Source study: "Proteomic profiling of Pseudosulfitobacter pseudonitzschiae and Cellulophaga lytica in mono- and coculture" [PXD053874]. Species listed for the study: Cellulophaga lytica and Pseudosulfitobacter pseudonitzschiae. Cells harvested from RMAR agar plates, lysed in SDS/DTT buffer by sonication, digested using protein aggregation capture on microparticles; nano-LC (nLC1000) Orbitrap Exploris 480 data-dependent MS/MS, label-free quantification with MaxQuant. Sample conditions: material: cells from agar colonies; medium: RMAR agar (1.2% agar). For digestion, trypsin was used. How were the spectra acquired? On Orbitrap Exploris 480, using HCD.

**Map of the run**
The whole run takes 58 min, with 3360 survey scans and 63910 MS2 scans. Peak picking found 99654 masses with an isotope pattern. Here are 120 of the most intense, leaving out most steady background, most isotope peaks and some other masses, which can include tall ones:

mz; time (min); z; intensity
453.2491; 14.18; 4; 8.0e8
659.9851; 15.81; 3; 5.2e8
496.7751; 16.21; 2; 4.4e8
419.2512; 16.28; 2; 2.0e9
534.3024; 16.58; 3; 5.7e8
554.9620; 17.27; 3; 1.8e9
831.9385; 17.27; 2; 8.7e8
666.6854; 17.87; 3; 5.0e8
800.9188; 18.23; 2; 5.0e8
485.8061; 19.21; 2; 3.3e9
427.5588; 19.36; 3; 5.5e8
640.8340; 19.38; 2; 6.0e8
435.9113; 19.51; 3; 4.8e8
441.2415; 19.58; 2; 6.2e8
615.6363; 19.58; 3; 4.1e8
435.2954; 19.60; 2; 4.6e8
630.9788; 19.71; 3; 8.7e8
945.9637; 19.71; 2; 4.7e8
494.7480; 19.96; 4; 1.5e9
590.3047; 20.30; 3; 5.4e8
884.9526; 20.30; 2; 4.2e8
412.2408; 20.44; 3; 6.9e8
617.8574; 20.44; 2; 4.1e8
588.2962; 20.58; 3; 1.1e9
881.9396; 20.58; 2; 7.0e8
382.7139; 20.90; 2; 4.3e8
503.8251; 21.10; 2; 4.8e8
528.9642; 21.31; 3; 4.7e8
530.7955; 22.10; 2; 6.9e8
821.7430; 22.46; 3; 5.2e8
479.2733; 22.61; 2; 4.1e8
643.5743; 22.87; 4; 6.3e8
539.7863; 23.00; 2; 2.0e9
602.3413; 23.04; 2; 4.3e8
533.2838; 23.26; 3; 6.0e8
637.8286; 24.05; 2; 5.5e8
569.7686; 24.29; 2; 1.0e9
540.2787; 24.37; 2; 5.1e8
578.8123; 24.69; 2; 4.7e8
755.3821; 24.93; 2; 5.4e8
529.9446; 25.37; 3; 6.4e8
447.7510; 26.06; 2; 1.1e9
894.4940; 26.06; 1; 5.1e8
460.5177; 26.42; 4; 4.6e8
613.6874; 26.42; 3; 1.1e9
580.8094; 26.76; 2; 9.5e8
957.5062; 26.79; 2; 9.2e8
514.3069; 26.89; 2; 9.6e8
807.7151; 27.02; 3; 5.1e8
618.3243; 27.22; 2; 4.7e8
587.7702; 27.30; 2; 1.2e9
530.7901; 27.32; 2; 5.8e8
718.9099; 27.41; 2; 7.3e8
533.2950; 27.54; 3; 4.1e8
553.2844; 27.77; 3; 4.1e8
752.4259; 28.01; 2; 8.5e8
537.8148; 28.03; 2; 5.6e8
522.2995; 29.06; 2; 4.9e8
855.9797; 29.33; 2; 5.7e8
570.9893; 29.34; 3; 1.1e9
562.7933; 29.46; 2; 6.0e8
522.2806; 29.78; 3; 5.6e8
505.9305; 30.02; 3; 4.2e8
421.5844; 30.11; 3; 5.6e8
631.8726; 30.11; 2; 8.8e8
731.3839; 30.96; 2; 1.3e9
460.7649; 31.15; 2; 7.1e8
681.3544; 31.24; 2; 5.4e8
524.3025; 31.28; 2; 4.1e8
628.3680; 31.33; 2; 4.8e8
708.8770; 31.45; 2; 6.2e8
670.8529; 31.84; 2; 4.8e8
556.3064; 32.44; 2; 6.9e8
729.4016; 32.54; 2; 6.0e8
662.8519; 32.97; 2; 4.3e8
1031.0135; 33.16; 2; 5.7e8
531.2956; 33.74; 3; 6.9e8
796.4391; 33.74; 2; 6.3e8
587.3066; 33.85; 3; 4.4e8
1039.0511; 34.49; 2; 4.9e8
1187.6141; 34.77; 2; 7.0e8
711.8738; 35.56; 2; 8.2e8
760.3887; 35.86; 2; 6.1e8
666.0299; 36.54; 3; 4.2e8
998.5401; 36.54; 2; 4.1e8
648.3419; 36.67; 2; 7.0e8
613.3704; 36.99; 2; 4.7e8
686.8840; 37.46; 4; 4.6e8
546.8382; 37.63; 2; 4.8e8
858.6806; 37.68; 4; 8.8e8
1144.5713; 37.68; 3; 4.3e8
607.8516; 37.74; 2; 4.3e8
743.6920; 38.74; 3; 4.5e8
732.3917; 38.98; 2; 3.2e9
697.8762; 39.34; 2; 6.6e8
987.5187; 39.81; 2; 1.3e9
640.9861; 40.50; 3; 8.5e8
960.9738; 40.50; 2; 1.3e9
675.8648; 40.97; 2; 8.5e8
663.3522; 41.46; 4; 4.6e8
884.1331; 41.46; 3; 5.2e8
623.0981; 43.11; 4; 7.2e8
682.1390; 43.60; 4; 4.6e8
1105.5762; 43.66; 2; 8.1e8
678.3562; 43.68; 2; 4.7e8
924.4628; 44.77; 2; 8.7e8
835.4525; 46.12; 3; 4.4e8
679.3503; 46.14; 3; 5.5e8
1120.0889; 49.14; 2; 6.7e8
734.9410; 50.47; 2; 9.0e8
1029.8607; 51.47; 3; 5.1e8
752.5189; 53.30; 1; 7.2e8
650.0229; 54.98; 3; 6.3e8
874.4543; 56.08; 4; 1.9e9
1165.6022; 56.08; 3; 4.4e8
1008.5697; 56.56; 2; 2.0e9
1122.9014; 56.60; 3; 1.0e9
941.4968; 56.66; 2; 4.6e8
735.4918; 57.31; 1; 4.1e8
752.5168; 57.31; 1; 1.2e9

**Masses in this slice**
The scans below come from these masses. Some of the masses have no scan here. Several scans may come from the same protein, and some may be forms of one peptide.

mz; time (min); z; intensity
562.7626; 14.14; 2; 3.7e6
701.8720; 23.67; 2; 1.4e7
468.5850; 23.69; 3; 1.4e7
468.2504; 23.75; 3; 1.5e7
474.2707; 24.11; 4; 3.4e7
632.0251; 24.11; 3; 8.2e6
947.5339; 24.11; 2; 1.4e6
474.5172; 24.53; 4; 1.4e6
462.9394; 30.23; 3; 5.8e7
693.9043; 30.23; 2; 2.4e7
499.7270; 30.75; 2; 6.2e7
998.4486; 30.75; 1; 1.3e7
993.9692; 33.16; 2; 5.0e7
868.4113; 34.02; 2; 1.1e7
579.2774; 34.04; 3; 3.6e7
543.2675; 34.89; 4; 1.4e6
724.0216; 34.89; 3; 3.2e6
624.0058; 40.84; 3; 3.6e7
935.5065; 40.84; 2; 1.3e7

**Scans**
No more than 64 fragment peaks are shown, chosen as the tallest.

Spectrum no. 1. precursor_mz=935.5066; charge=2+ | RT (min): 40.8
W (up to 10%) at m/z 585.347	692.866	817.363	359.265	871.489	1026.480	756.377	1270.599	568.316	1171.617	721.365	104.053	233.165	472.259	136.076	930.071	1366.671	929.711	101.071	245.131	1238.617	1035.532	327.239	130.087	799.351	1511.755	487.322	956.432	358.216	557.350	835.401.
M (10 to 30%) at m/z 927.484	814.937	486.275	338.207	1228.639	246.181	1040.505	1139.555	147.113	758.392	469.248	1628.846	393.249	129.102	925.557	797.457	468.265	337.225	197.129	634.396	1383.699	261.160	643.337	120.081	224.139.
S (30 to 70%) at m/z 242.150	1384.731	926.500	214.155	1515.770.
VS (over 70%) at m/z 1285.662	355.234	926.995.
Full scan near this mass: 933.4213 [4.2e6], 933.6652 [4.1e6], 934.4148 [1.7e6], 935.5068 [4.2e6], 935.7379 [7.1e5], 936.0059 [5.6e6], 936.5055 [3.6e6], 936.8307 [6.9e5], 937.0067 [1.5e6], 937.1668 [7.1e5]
Candidates, best first:
#1 QLLMVGGMDKYFQIVK, probability 99%
Peaks accounted for: 101.071 is a1, 104.053 is imm. M, 120.081 is imm. F, 129.102 is y1-H2O, 130.087 is y1-NH3, 136.076 is imm. Y, 147.113 is y1, 214.155 is a2, 224.139 is b2-H2O, 242.150 is b2, 245.131 is int LM, 246.181 is y2, 327.239 is a3, 337.225 is b3-H2O, 338.207 is b3-NH3, 355.234 is b3, 358.216 is int LLM, 359.265 is y3, 468.265 is b4-H2O, 469.248 is b4-NH3, 486.275 is b4, 487.322 is y4, 557.350 is a5, 568.316 is b5-NH3, 585.347 is b5, 634.396 is y5, 643.337 is y11++, 692.866 is y12++, 756.377 is b13++, 758.392 is y13++, 797.457 is y6, 814.937 is y14++, 871.489 is y15++, 925.557 is y7, 926.500 is prec-H2O++, 926.995 is prec-NH3++, 1171.617 is y9, 1228.639 is y10, 1285.662 is y11, 1366.671 is b12-NH3, 1383.699 is b12, 1384.731 is y12, 1511.755 is b13, 1515.770 is y13, 1628.846 is y14

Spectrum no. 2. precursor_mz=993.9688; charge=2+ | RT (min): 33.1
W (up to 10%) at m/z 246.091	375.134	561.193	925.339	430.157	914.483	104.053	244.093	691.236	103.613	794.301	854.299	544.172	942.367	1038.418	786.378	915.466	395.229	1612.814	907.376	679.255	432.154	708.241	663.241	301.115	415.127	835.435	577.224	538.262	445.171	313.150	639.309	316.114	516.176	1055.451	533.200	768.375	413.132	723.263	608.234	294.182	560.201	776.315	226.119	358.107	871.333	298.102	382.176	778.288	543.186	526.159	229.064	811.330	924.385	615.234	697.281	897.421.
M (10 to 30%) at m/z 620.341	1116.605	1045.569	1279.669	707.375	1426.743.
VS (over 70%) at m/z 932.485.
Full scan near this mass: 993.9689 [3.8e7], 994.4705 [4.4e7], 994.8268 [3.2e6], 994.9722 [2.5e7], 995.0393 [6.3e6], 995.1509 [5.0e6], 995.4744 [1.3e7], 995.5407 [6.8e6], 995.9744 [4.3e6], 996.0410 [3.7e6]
Candidates, best first:
#1 MNEGEFYALPQSPQTFK, probability 95%
Peaks accounted for: 104.053 is imm. M, 226.119 is int PQ, 229.064 is b2-NH3, 244.093 is int NE, 246.091 is b2, 294.182 is y2, 298.102 is int EGE-H2O, 301.115 is int NEG, 313.150 is int PQS, 316.114 is int EGE, 358.107 is b3-NH3, 375.134 is b3, 382.176 is int FYA, 395.229 is y3, 415.127 is b4-NH3, 430.157 is int NEGE, 432.154 is b4, 533.200 is a5, 538.262 is int PQSPQ, 543.186 is b5-H2O, 544.172 is b5-NH3, 561.193 is b5, 620.341 is y5, 639.309 is int PQSPQT, 691.236 is b6-NH3, 707.375 is y6, 835.435 is y7, 854.299 is b7-NH3, 871.333 is b7, 914.483 is y8-H2O, 915.466 is y8-NH3, 925.339 is b8-NH3, 932.485 is y8, 942.367 is b8, 1038.418 is b9-NH3, 1045.569 is y9, 1055.451 is b9, 1116.605 is y10, 1279.669 is y11, 1426.743 is y12, 1612.814 is y14

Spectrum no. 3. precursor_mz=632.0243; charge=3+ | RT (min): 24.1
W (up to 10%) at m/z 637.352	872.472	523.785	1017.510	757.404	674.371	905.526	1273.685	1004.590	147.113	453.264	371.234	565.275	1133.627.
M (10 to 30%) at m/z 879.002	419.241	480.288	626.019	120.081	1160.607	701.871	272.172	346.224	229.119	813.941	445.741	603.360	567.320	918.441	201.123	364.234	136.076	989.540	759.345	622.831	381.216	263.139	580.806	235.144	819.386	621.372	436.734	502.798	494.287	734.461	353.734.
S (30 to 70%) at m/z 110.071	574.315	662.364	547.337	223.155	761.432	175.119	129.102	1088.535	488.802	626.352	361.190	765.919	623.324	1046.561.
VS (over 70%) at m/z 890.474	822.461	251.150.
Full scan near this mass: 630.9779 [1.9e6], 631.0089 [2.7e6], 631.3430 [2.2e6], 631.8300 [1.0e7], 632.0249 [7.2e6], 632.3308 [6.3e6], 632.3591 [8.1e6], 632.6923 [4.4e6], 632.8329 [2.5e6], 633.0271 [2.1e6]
Candidates, best first:
#1 HLLKEINGVEVDKFPR, probability 99%
Peaks accounted for: 110.071 is imm. H, 120.081 is imm. F, 175.119 is y1, 201.123 is int VE-CO, 223.155 is a2, 229.119 is int VE, 251.150 is b2, 272.172 is y2, 346.224 is b3-H2O, 364.234 is b3, 381.216 is y6++, 419.241 is y3, 436.734 is y7-H2O++, 445.741 is y7++, 453.264 is b8++, 494.287 is b9-NH3++, 502.798 is b9++, 523.785 is y9++, 547.337 is y4, 567.320 is b10++, 580.806 is y10++, 603.360 is b5-H2O, 621.372 is b5, 626.019 is prec-H2O+++, 626.352 is prec-NH3+++, 637.352 is y11++, 662.364 is y5, 674.371 is b12++, 701.871 is y12++, 734.461 is b6, 757.404 is y13-NH3++, 761.432 is y6, 765.919 is y13++, 813.941 is y14-NH3++, 822.461 is y14++, 879.002 is y15++, 890.474 is y7, 905.526 is b8, 989.540 is y8, 1004.590 is b9, 1046.561 is y9, 1133.627 is b10, 1160.607 is y10, 1273.685 is y11

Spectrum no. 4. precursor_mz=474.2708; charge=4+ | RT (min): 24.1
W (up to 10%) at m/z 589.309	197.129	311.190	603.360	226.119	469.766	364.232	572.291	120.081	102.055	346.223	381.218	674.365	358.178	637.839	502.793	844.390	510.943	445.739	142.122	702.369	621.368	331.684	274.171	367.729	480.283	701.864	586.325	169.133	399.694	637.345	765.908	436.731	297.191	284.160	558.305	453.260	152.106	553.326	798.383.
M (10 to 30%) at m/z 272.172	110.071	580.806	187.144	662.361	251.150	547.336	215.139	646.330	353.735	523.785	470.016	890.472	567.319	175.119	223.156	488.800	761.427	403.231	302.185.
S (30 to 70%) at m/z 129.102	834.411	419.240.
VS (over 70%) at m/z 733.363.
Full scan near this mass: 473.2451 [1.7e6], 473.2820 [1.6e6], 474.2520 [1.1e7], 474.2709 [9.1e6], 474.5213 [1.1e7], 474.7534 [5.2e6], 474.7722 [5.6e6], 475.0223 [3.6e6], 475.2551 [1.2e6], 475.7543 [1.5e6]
The same neutral mass as scan 3, at another charge and at about the same time. The peaks in common include scan 3's y6++, y7, y7++, y9++, y10++, y11++, y12++ and y13++.
Candidates, best first:
#1 HLLKEINGVEVDKFPR, probability 99%
Peaks accounted for: 102.055 is imm. E, 110.071 is imm. H, 120.081 is imm. F, 175.119 is y1, 223.156 is a2, 251.150 is b2, 272.172 is y2, 274.171 is y4++, 302.185 is b5-H2O++, 311.190 is b5++, 331.684 is y5++, 346.223 is b3-H2O, 364.232 is b3, 367.729 is b6++, 381.218 is y6++, 419.240 is y3, 436.731 is y7-H2O++, 445.739 is y7++, 453.260 is b8++, 469.766 is prec-H2O++++, 470.016 is prec-NH3++++, 502.793 is b9++, 510.943 is y13+++, 523.785 is y9++, 547.336 is y4, 558.305 is b10-H2O++, 567.319 is b10++, 572.291 is y10-NH3++, 580.806 is y10++, 603.360 is b5-H2O, 621.368 is b5, 637.345 is y11++, 662.361 is y5, 674.365 is b12++, 701.864 is y12++, 702.369 is y12++ 13C, 761.427 is y6, 765.908 is y13++, 890.472 is y7
Probable second peptide in the scan: LTSGWIDR, charge 2, m/z 474.25; its peaks: 215.139 is b2, 403.231 is y3, 589.309 is y4, 646.330 is y5, 733.363 is y6, 834.411 is y7

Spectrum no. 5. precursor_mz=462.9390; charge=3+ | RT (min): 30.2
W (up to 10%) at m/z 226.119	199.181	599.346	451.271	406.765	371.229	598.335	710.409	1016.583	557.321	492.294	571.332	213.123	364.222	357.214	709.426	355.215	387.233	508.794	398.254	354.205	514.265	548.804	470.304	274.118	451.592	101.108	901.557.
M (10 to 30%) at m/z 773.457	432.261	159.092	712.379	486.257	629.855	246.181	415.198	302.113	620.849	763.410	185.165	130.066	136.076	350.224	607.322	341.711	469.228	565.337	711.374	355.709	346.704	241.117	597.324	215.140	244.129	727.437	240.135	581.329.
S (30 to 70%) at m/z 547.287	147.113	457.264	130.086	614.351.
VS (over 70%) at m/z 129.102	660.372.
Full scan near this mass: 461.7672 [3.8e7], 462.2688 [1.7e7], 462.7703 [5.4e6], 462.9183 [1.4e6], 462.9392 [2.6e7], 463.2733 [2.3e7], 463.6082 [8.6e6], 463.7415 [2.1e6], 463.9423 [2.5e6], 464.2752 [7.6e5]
Candidates, best first:
#1 KEIDKLIDWVK, probability 99%
Peaks accounted for: 101.108 is a1, 129.102 is y1-H2O, 130.086 is y1-NH3, 147.113 is y1, 159.092 is imm. W, 240.135 is b2-H2O, 241.117 is b2-NH3, 244.129 is int DK, 246.181 is y2, 274.118 is int DW-CO, 302.113 is int DW, 354.205 is b3-NH3, 355.215 is b6-H2O++, 355.709 is b6-NH3++, 357.214 is int IDK, 364.222 is b6++, 371.229 is b3, 387.233 is y6++, 415.198 is int IDW, 432.261 is y3, 457.264 is prec-NH3+++, 469.228 is b4-NH3, 486.257 is b4, 508.794 is y8++, 514.265 is int IDWV, 547.287 is y4, 565.337 is y9++, 597.324 is b5-NH3, 614.351 is b5, 620.849 is b10++, 629.855 is y10++, 660.372 is y5, 709.426 is b6-H2O, 710.409 is b6-NH3, 727.437 is b6, 773.457 is y6, 901.557 is y7, 1016.583 is y8

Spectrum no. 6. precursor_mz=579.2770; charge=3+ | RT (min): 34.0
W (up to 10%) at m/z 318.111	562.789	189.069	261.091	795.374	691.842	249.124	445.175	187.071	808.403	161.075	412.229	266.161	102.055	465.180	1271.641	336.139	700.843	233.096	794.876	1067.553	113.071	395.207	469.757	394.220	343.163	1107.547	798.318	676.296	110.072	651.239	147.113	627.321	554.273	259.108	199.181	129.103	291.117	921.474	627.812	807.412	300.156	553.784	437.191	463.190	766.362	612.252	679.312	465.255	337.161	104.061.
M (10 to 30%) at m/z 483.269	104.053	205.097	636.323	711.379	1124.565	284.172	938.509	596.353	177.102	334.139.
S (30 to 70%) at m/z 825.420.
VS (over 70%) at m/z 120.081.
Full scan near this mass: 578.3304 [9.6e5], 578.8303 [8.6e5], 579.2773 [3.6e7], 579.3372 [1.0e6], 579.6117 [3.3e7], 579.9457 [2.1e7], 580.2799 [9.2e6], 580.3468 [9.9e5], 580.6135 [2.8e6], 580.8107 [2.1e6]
Candidates, best first:
#1 FGMEFGELNDIAQHK, probability 99%
Peaks accounted for: 102.055 is imm. E, 104.053 is imm. M, 110.072 is imm. H, 120.081 is imm. F, 129.103 is y1-H2O, 147.113 is y1, 161.075 is int GM-CO, 177.102 is a2, 187.071 is int GE, 189.069 is int GM, 205.097 is b2, 233.096 is int ME-CO, 261.091 is int ME, 266.161 is y2-H2O, 284.172 is y2, 300.156 is int GEL, 318.111 is int GME, 334.139 is int EFG, 336.139 is b3, 337.161 is int AQH, 343.163 is int LND, 394.220 is y3-H2O, 395.207 is y3-NH3, 412.229 is y3, 465.180 is b4, 465.255 is y4-H2O, 469.757 is y8++, 483.269 is y4, 553.784 is y10-H2O++, 554.273 is y10-NH3++, 562.789 is y10++, 596.353 is y5, 612.252 is b5, 627.321 is y11-H2O++, 627.812 is y11-NH3++, 636.323 is y11++, 691.842 is y12-H2O++, 700.843 is y12++, 711.379 is y6, 766.362 is y13++, 794.876 is y14++, 795.374 is y14++ 13C, 798.318 is b7, 807.412 is y7-H2O, 808.403 is y7-NH3, 825.420 is y7, 921.474 is y8-NH3, 938.509 is y8, 1067.553 is y9, 1107.547 is y10-NH3, 1124.565 is y10, 1271.641 is y11

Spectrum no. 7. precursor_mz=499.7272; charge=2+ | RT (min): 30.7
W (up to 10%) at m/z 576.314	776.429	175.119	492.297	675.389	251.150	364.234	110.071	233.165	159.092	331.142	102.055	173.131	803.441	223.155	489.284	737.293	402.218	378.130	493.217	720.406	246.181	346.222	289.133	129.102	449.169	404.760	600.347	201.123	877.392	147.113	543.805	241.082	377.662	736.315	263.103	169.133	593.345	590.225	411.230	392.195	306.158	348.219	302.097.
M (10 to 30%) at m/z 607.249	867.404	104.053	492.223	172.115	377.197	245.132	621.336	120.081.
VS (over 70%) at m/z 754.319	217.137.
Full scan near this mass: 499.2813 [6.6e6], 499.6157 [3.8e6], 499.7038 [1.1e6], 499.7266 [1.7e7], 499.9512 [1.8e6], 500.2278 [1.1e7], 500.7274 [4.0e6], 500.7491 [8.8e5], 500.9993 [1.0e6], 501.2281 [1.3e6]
Candidates, best first:
#1 MLFDDAMR, probability 99%
Peaks accounted for: 104.053 is imm. M, 120.081 is imm. F, 175.119 is y1, 217.137 is a2, 245.132 is b2, 263.103 is int FD, 289.133 is y2-NH3, 302.097 is int DDA, 306.158 is y2, 377.197 is y3, 377.662 is y6++, 378.130 is int FDD, 449.169 is int FDDA, 492.223 is y4, 590.225 is y5-NH3, 607.249 is y5, 737.293 is y6-NH3, 754.319 is y6, 867.404 is y7
Probable second peptide in the scan: HLLQEVTVSGWVK, charge 3, m/z 499.28; its peaks: 147.113 is y1, 246.181 is y2, 251.150 is b2, 364.234 is b3, 489.284 is y4, 576.314 is y5, 621.336 is b5, 720.406 is b6, 776.429 is y7

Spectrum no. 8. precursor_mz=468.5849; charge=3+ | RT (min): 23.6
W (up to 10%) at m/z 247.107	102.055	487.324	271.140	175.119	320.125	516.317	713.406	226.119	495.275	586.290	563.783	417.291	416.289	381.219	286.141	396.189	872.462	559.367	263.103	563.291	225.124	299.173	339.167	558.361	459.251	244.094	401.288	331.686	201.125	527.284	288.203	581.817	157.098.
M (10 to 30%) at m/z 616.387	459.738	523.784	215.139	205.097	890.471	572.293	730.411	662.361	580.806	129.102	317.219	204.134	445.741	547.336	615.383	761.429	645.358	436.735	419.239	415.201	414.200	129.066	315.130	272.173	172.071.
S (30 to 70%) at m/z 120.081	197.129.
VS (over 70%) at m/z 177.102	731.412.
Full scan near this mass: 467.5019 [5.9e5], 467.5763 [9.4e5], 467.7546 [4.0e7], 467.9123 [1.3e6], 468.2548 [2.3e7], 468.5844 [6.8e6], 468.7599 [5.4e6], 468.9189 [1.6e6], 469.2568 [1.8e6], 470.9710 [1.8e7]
Candidates, best first:
#1 EINGVEVDKFPR isolated at M+1, probability 99%
Peaks accounted for: 102.055 is a1, 120.081 is imm. F, 175.119 is y1, 215.139 is a2, 225.124 is b2-H2O, 271.140 is int NGV, 272.173 is y2, 286.141 is int GVE, 331.686 is y5++, 339.167 is b3-H2O, 381.219 is y6++, 396.189 is b4-H2O, 414.200 is b4, 419.239 is y3, 436.735 is y7-H2O++, 445.741 is y7++, 495.275 is y8++, 523.784 is y9++, 547.336 is y4, 572.293 is y10-NH3++, 580.806 is y10++, 662.361 is y5, 761.429 is y6, 872.462 is y7-H2O, 890.471 is y7

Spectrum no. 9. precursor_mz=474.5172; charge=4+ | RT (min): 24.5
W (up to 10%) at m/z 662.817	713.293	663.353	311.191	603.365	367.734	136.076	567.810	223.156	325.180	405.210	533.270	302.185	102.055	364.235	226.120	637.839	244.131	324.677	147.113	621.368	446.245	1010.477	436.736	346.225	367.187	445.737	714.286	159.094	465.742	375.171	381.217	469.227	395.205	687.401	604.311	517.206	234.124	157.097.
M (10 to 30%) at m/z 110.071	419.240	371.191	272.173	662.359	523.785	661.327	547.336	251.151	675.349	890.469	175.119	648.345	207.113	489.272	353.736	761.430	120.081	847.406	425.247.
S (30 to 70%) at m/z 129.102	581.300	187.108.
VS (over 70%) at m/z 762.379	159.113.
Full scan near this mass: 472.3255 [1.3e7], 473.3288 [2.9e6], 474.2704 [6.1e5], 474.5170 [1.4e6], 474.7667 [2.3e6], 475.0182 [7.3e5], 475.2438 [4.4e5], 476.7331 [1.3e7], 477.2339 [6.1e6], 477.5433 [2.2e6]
Compared with scan 4, the neutral mass is about 0.99 Da heavier. Shared peaks include scan 4's y3, y4, y5, y6, y6++, y7, y7++ and y9++. Moved by the same mass, divided by the ion's charge: scan 4's b10++ to 567.810, y10++ to 581.300, y11++ to 637.839.
Candidates, best first:
#1 HLLKEIN[Deamidated]GVEVDKFPR, probability 99%
Peaks accounted for: 102.055 is imm. E, 110.071 is imm. H, 120.081 is imm. F, 175.119 is y1, 223.156 is a2, 251.151 is b2, 272.173 is y2, 302.185 is b5-H2O++, 311.191 is b5++, 346.225 is b3-H2O, 364.235 is b3, 367.734 is b6++, 381.217 is y6++, 419.240 is y3, 425.247 is b7++, 436.736 is y7-H2O++, 445.737 is y7++, 523.785 is y9++, 547.336 is y4, 567.810 is b10++, 581.300 is y10++, 603.365 is b5-H2O, 621.368 is b5, 637.839 is y11++, 662.359 is y5, 761.430 is y6, 890.469 is y7

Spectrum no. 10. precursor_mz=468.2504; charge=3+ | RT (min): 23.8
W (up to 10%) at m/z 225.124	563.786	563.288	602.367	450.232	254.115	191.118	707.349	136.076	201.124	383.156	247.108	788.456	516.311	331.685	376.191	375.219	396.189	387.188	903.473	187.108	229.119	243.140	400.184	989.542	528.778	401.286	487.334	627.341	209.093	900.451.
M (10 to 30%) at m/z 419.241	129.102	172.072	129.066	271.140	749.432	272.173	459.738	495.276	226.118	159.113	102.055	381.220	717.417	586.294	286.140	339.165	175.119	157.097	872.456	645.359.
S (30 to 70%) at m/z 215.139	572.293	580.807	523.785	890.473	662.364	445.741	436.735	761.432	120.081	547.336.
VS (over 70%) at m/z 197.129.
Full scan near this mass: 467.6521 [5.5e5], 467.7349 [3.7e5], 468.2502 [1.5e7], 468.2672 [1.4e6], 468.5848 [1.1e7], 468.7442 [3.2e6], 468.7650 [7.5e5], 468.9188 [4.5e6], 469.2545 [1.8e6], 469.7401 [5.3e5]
Relative to scan 3, the neutral mass is about 491.32 Da lighter. Shared peaks include scan 3's y5, y6, y6++, y7, y7++, y8, y9++ and y10++.
Candidates, best first:
#1 EINGVEVDKFPR, probability 99%
Peaks accounted for: 102.055 is a1, 120.081 is imm. F, 129.102 is int GV-CO, 157.097 is int GV, 172.072 is int NG, 175.119 is y1, 201.124 is int VE-CO, 215.139 is a2, 225.124 is b2-H2O, 229.119 is int VE, 271.140 is int NGV, 272.173 is y2, 286.140 is int GVE, 331.685 is y5++, 339.165 is b3-H2O, 381.220 is y6++, 396.189 is b4-H2O, 400.184 is int NGVE, 419.241 is y3, 436.735 is y7-H2O++, 445.741 is y7++, 495.276 is y8++, 523.785 is y9++, 547.336 is y4, 572.293 is y10-NH3++, 580.807 is y10++, 662.364 is y5, 761.432 is y6, 872.456 is y7-H2O, 890.473 is y7, 989.542 is y8

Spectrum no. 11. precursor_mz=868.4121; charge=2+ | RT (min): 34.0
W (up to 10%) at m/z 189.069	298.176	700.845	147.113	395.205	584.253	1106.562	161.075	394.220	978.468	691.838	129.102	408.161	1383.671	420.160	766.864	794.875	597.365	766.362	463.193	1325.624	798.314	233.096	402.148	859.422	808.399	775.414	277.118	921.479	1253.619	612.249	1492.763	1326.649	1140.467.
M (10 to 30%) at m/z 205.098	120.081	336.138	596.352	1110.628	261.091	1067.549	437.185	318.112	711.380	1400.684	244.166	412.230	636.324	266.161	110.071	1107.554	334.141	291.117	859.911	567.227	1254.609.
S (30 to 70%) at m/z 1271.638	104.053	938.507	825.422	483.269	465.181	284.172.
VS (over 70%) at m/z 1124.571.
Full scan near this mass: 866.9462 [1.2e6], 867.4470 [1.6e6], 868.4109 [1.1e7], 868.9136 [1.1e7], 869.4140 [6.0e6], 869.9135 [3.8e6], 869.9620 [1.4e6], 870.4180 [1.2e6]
The same neutral mass as scan 6, in a different charge state and at about the same time. Shared peaks include scan 6's y8, y9, y10, y11, y11++, y12++, y13++ and y14++.
Candidates, best first:
#1 FGMEFGELNDIAQHK, probability 99%
Peaks accounted for: 104.053 is imm. M, 110.071 is imm. H, 120.081 is imm. F, 129.102 is y1-H2O, 147.113 is y1, 161.075 is int GM-CO, 189.069 is int GM, 205.098 is b2, 233.096 is int ME-CO, 261.091 is int ME, 266.161 is y2-H2O, 277.118 is int EF, 284.172 is y2, 318.112 is int GME, 334.141 is int EFG, 336.138 is b3, 394.220 is y3-H2O, 395.205 is y3-NH3, 408.161 is int MEF, 412.230 is y3, 437.185 is a4, 465.181 is b4, 483.269 is y4, 584.253 is a5, 596.352 is y5, 612.249 is b5, 636.324 is y11++, 691.838 is y12-H2O++, 700.845 is y12++, 711.380 is y6, 766.362 is y13++, 766.864 is y13++ 13C, 794.875 is y14++, 798.314 is b7, 808.399 is y7-NH3, 825.422 is y7, 921.479 is y8-NH3, 938.507 is y8, 1067.549 is y9, 1106.562 is y10-H2O, 1107.554 is y10-NH3, 1124.571 is y10, 1140.467 is b10, 1253.619 is y11-H2O, 1254.609 is y11-NH3, 1271.638 is y11, 1400.684 is y12

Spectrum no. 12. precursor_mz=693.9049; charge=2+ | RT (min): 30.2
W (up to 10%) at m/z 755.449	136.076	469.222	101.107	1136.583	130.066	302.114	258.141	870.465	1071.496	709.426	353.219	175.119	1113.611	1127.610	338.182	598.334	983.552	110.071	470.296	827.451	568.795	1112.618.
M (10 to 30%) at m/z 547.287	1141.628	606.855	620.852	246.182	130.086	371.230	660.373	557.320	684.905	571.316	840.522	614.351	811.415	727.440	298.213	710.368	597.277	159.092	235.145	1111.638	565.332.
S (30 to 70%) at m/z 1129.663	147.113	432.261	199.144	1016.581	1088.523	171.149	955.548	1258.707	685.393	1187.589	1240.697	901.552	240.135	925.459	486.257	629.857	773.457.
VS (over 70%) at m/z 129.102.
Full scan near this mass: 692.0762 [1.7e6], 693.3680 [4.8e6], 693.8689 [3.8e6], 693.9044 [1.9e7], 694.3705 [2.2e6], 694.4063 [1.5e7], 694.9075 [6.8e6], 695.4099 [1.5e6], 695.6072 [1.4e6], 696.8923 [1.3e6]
Same neutral mass as scan 5, at another charge and at about the same time. The peaks in common include that scan's y3, y4, y5, y6, y7, y8, y9++ and y10++.
Candidates, best first:
#1 KEIDKLIDWVK, probability 99%
Peaks accounted for: 101.107 is a1, 129.102 is y1-H2O, 130.086 is y1-NH3, 147.113 is y1, 159.092 is imm. W, 240.135 is b2-H2O, 246.182 is y2, 302.114 is int DW, 353.219 is b3-H2O, 371.230 is b3, 432.261 is y3, 470.296 is int IDKL, 486.257 is b4, 547.287 is y4, 565.332 is y9++, 571.316 is b9++, 614.351 is b5, 620.852 is b10++, 629.857 is y10++, 660.373 is y5, 684.905 is prec-H2O++, 685.393 is prec-NH3++, 709.426 is b6-H2O, 727.440 is b6, 755.449 is y6-H2O, 773.457 is y6, 840.522 is b7, 901.552 is y7, 955.548 is b8, 1016.581 is y8, 1129.663 is y9, 1141.628 is b9, 1240.697 is b10, 1258.707 is y10
Probable second peptide in the scan: VVVYNTLQMYR, charge 2, m/z 693.37; its peaks: 175.119 is y1, 199.144 is b2, 298.213 is b3, 338.182 is y2, 469.222 is y3, 710.368 is y5, 811.415 is y6, 925.459 is y7, 1088.523 is y8, 1187.589 is y9

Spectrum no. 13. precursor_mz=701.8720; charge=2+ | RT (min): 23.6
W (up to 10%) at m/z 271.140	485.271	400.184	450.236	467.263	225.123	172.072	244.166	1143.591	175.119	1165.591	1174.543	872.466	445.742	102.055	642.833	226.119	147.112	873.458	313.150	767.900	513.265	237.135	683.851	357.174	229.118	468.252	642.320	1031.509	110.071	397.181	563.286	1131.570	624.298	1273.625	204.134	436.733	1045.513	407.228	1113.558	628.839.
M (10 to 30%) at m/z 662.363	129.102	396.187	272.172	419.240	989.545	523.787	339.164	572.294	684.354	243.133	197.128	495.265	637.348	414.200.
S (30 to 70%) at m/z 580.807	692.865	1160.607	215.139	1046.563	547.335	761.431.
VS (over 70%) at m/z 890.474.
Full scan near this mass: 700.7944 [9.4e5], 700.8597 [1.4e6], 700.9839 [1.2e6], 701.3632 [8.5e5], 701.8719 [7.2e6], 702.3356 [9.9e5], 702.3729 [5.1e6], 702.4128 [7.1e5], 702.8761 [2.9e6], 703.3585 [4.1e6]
Same neutral mass as scan 10, in a different charge state and at about the same time. The peaks in common include scan 10's y4, y5, y6, y7, y7++, y8, y9++ and y10++.
Candidates, best first:
#1 EINGVEVDKFPR, probability 99%
Peaks accounted for: 102.055 is a1, 172.072 is int NG, 175.119 is y1, 215.139 is a2, 225.123 is b2-H2O, 229.118 is int VE, 243.133 is b2, 271.140 is int NGV, 272.172 is y2, 339.164 is b3-H2O, 357.174 is b3, 396.187 is b4-H2O, 400.184 is int NGVE, 414.200 is b4, 419.240 is y3, 436.733 is y7-H2O++, 445.742 is y7++, 485.271 is a5, 513.265 is b5, 523.787 is y9++, 547.335 is y4, 572.294 is y10-NH3++, 580.807 is y10++, 624.298 is b6-H2O, 628.839 is y11-NH3++, 637.348 is y11++, 662.363 is y5, 692.865 is prec-H2O++, 761.431 is y6, 872.466 is y7-H2O, 890.474 is y7, 989.545 is y8, 1046.563 is y9, 1113.558 is b10-H2O, 1131.570 is b10, 1160.607 is y10

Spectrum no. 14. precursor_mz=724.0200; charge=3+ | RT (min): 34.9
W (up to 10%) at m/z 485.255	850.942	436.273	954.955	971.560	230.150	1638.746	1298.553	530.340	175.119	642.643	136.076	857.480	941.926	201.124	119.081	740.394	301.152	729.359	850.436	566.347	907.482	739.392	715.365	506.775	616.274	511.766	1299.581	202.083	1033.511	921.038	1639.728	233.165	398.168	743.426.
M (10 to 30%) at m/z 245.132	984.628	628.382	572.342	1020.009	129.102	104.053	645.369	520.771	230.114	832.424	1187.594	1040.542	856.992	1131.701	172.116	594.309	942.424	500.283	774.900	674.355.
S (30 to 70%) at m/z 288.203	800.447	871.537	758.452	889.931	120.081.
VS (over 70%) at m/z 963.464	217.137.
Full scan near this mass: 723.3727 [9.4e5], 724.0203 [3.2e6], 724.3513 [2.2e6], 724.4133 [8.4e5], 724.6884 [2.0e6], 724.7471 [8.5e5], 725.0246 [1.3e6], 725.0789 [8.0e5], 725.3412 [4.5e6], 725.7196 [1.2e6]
Compared with scan 7, this peptide measures about 1171.60 Da heavier. The peaks in common include that scan's b2 and y1. Moved by the same mass, divided by the ion's charge: scan 7's y6++ to 963.464 (y16++ here).
Candidates, best first:
#1 MLFDDAMRLYGNDKPDIR, probability 99%
Peaks accounted for: 104.053 is imm. M, 120.081 is imm. F, 136.076 is imm. Y, 175.119 is y1, 217.137 is a2, 245.132 is b2, 288.203 is y2, 500.283 is y4, 628.382 is y5, 642.643 is y16+++, 739.392 is y12++, 774.900 is y13++, 832.424 is y14++, 889.931 is y15++, 941.926 is b16++, 942.424 is b16++ 13C, 954.955 is y16-NH3++, 963.464 is y16++, 1020.009 is y17++
Probable second peptide in the scan: TQTKIPGQDAFIILDNIRK, charge 3, m/z 724.41; its peaks: 230.114 is b2, 530.340 is y4, 572.342 is b5, 645.369 is y5, 758.452 is y6, 871.537 is y7, 984.628 is y8, 1040.542 is b10

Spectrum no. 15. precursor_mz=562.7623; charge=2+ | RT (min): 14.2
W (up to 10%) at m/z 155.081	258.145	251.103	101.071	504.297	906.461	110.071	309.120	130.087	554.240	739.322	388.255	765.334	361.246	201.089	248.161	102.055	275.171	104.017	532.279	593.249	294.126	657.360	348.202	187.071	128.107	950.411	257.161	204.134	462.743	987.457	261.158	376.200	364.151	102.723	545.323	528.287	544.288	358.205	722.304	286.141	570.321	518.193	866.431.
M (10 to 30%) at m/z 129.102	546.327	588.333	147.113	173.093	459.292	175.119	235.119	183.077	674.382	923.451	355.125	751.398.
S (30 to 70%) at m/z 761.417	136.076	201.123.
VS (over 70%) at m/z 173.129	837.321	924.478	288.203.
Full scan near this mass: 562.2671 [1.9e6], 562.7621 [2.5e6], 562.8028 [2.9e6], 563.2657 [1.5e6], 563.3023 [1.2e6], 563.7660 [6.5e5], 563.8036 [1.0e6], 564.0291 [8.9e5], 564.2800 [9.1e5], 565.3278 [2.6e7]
Candidates, best first:
#1 C[+71.0371]FRDEDLR, probability 90%
Peaks accounted for: 102.055 is imm. E, 175.119 is y1, 288.203 is y2, 294.126 is a2, 532.279 is y4, 554.240 is prec-NH3++, 593.249 is b4, 722.304 is b5, 837.321 is b6, 950.411 is b7
Probable second peptide in the scan: EAGDYEALQK, charge 2, m/z 562.27; its peaks: 147.113 is y1, 201.089 is b2, 275.171 is y2, 388.255 is y3, 459.292 is y4, 588.333 is y5, 751.398 is y6, 866.431 is y7, 923.451 is y8

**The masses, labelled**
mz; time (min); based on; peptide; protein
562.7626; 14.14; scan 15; C[+71.0371]FRDEDLR; aspS
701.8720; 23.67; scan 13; EINGVEVDKFPR; aspS
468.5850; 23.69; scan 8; EINGVEVDKFPR isolated at M+1; aspS
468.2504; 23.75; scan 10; EINGVEVDKFPR; aspS
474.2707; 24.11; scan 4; HLLKEINGVEVDKFPR; aspS
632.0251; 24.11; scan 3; HLLKEINGVEVDKFPR; aspS
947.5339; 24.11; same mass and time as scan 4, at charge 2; HLLKEINGVEVDKFPR; aspS
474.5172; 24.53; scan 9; HLLKEIN[Deamidated]GVEVDKFPR; aspS
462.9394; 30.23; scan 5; KEIDKLIDWVK; aspS
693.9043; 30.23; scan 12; KEIDKLIDWVK; aspS
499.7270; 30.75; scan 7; MLFDDAMR; aspS
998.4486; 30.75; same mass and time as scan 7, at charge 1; MLFDDAMR; aspS
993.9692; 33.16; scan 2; MNEGEFYALPQSPQTFK; aspS
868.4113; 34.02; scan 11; FGMEFGELNDIAQHK; aspS
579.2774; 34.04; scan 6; FGMEFGELNDIAQHK; aspS
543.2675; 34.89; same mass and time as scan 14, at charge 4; MLFDDAMRLYGNDKPDIR; aspS
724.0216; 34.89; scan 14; MLFDDAMRLYGNDKPDIR; aspS
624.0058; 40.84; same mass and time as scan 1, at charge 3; QLLMVGGMDKYFQIVK; aspS
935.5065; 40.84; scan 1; QLLMVGGMDKYFQIVK; aspS

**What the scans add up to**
- Scans 1, 2, 3, 4, 5, 6, 7, 8, 9, 10, 11, 12, 13, 14 and 15: 9 peptides of Aspartate--tRNA ligase (aspS, F0RAR2). These scans cover residues 185-225, 257-305 and 330-340 of its 584 residues.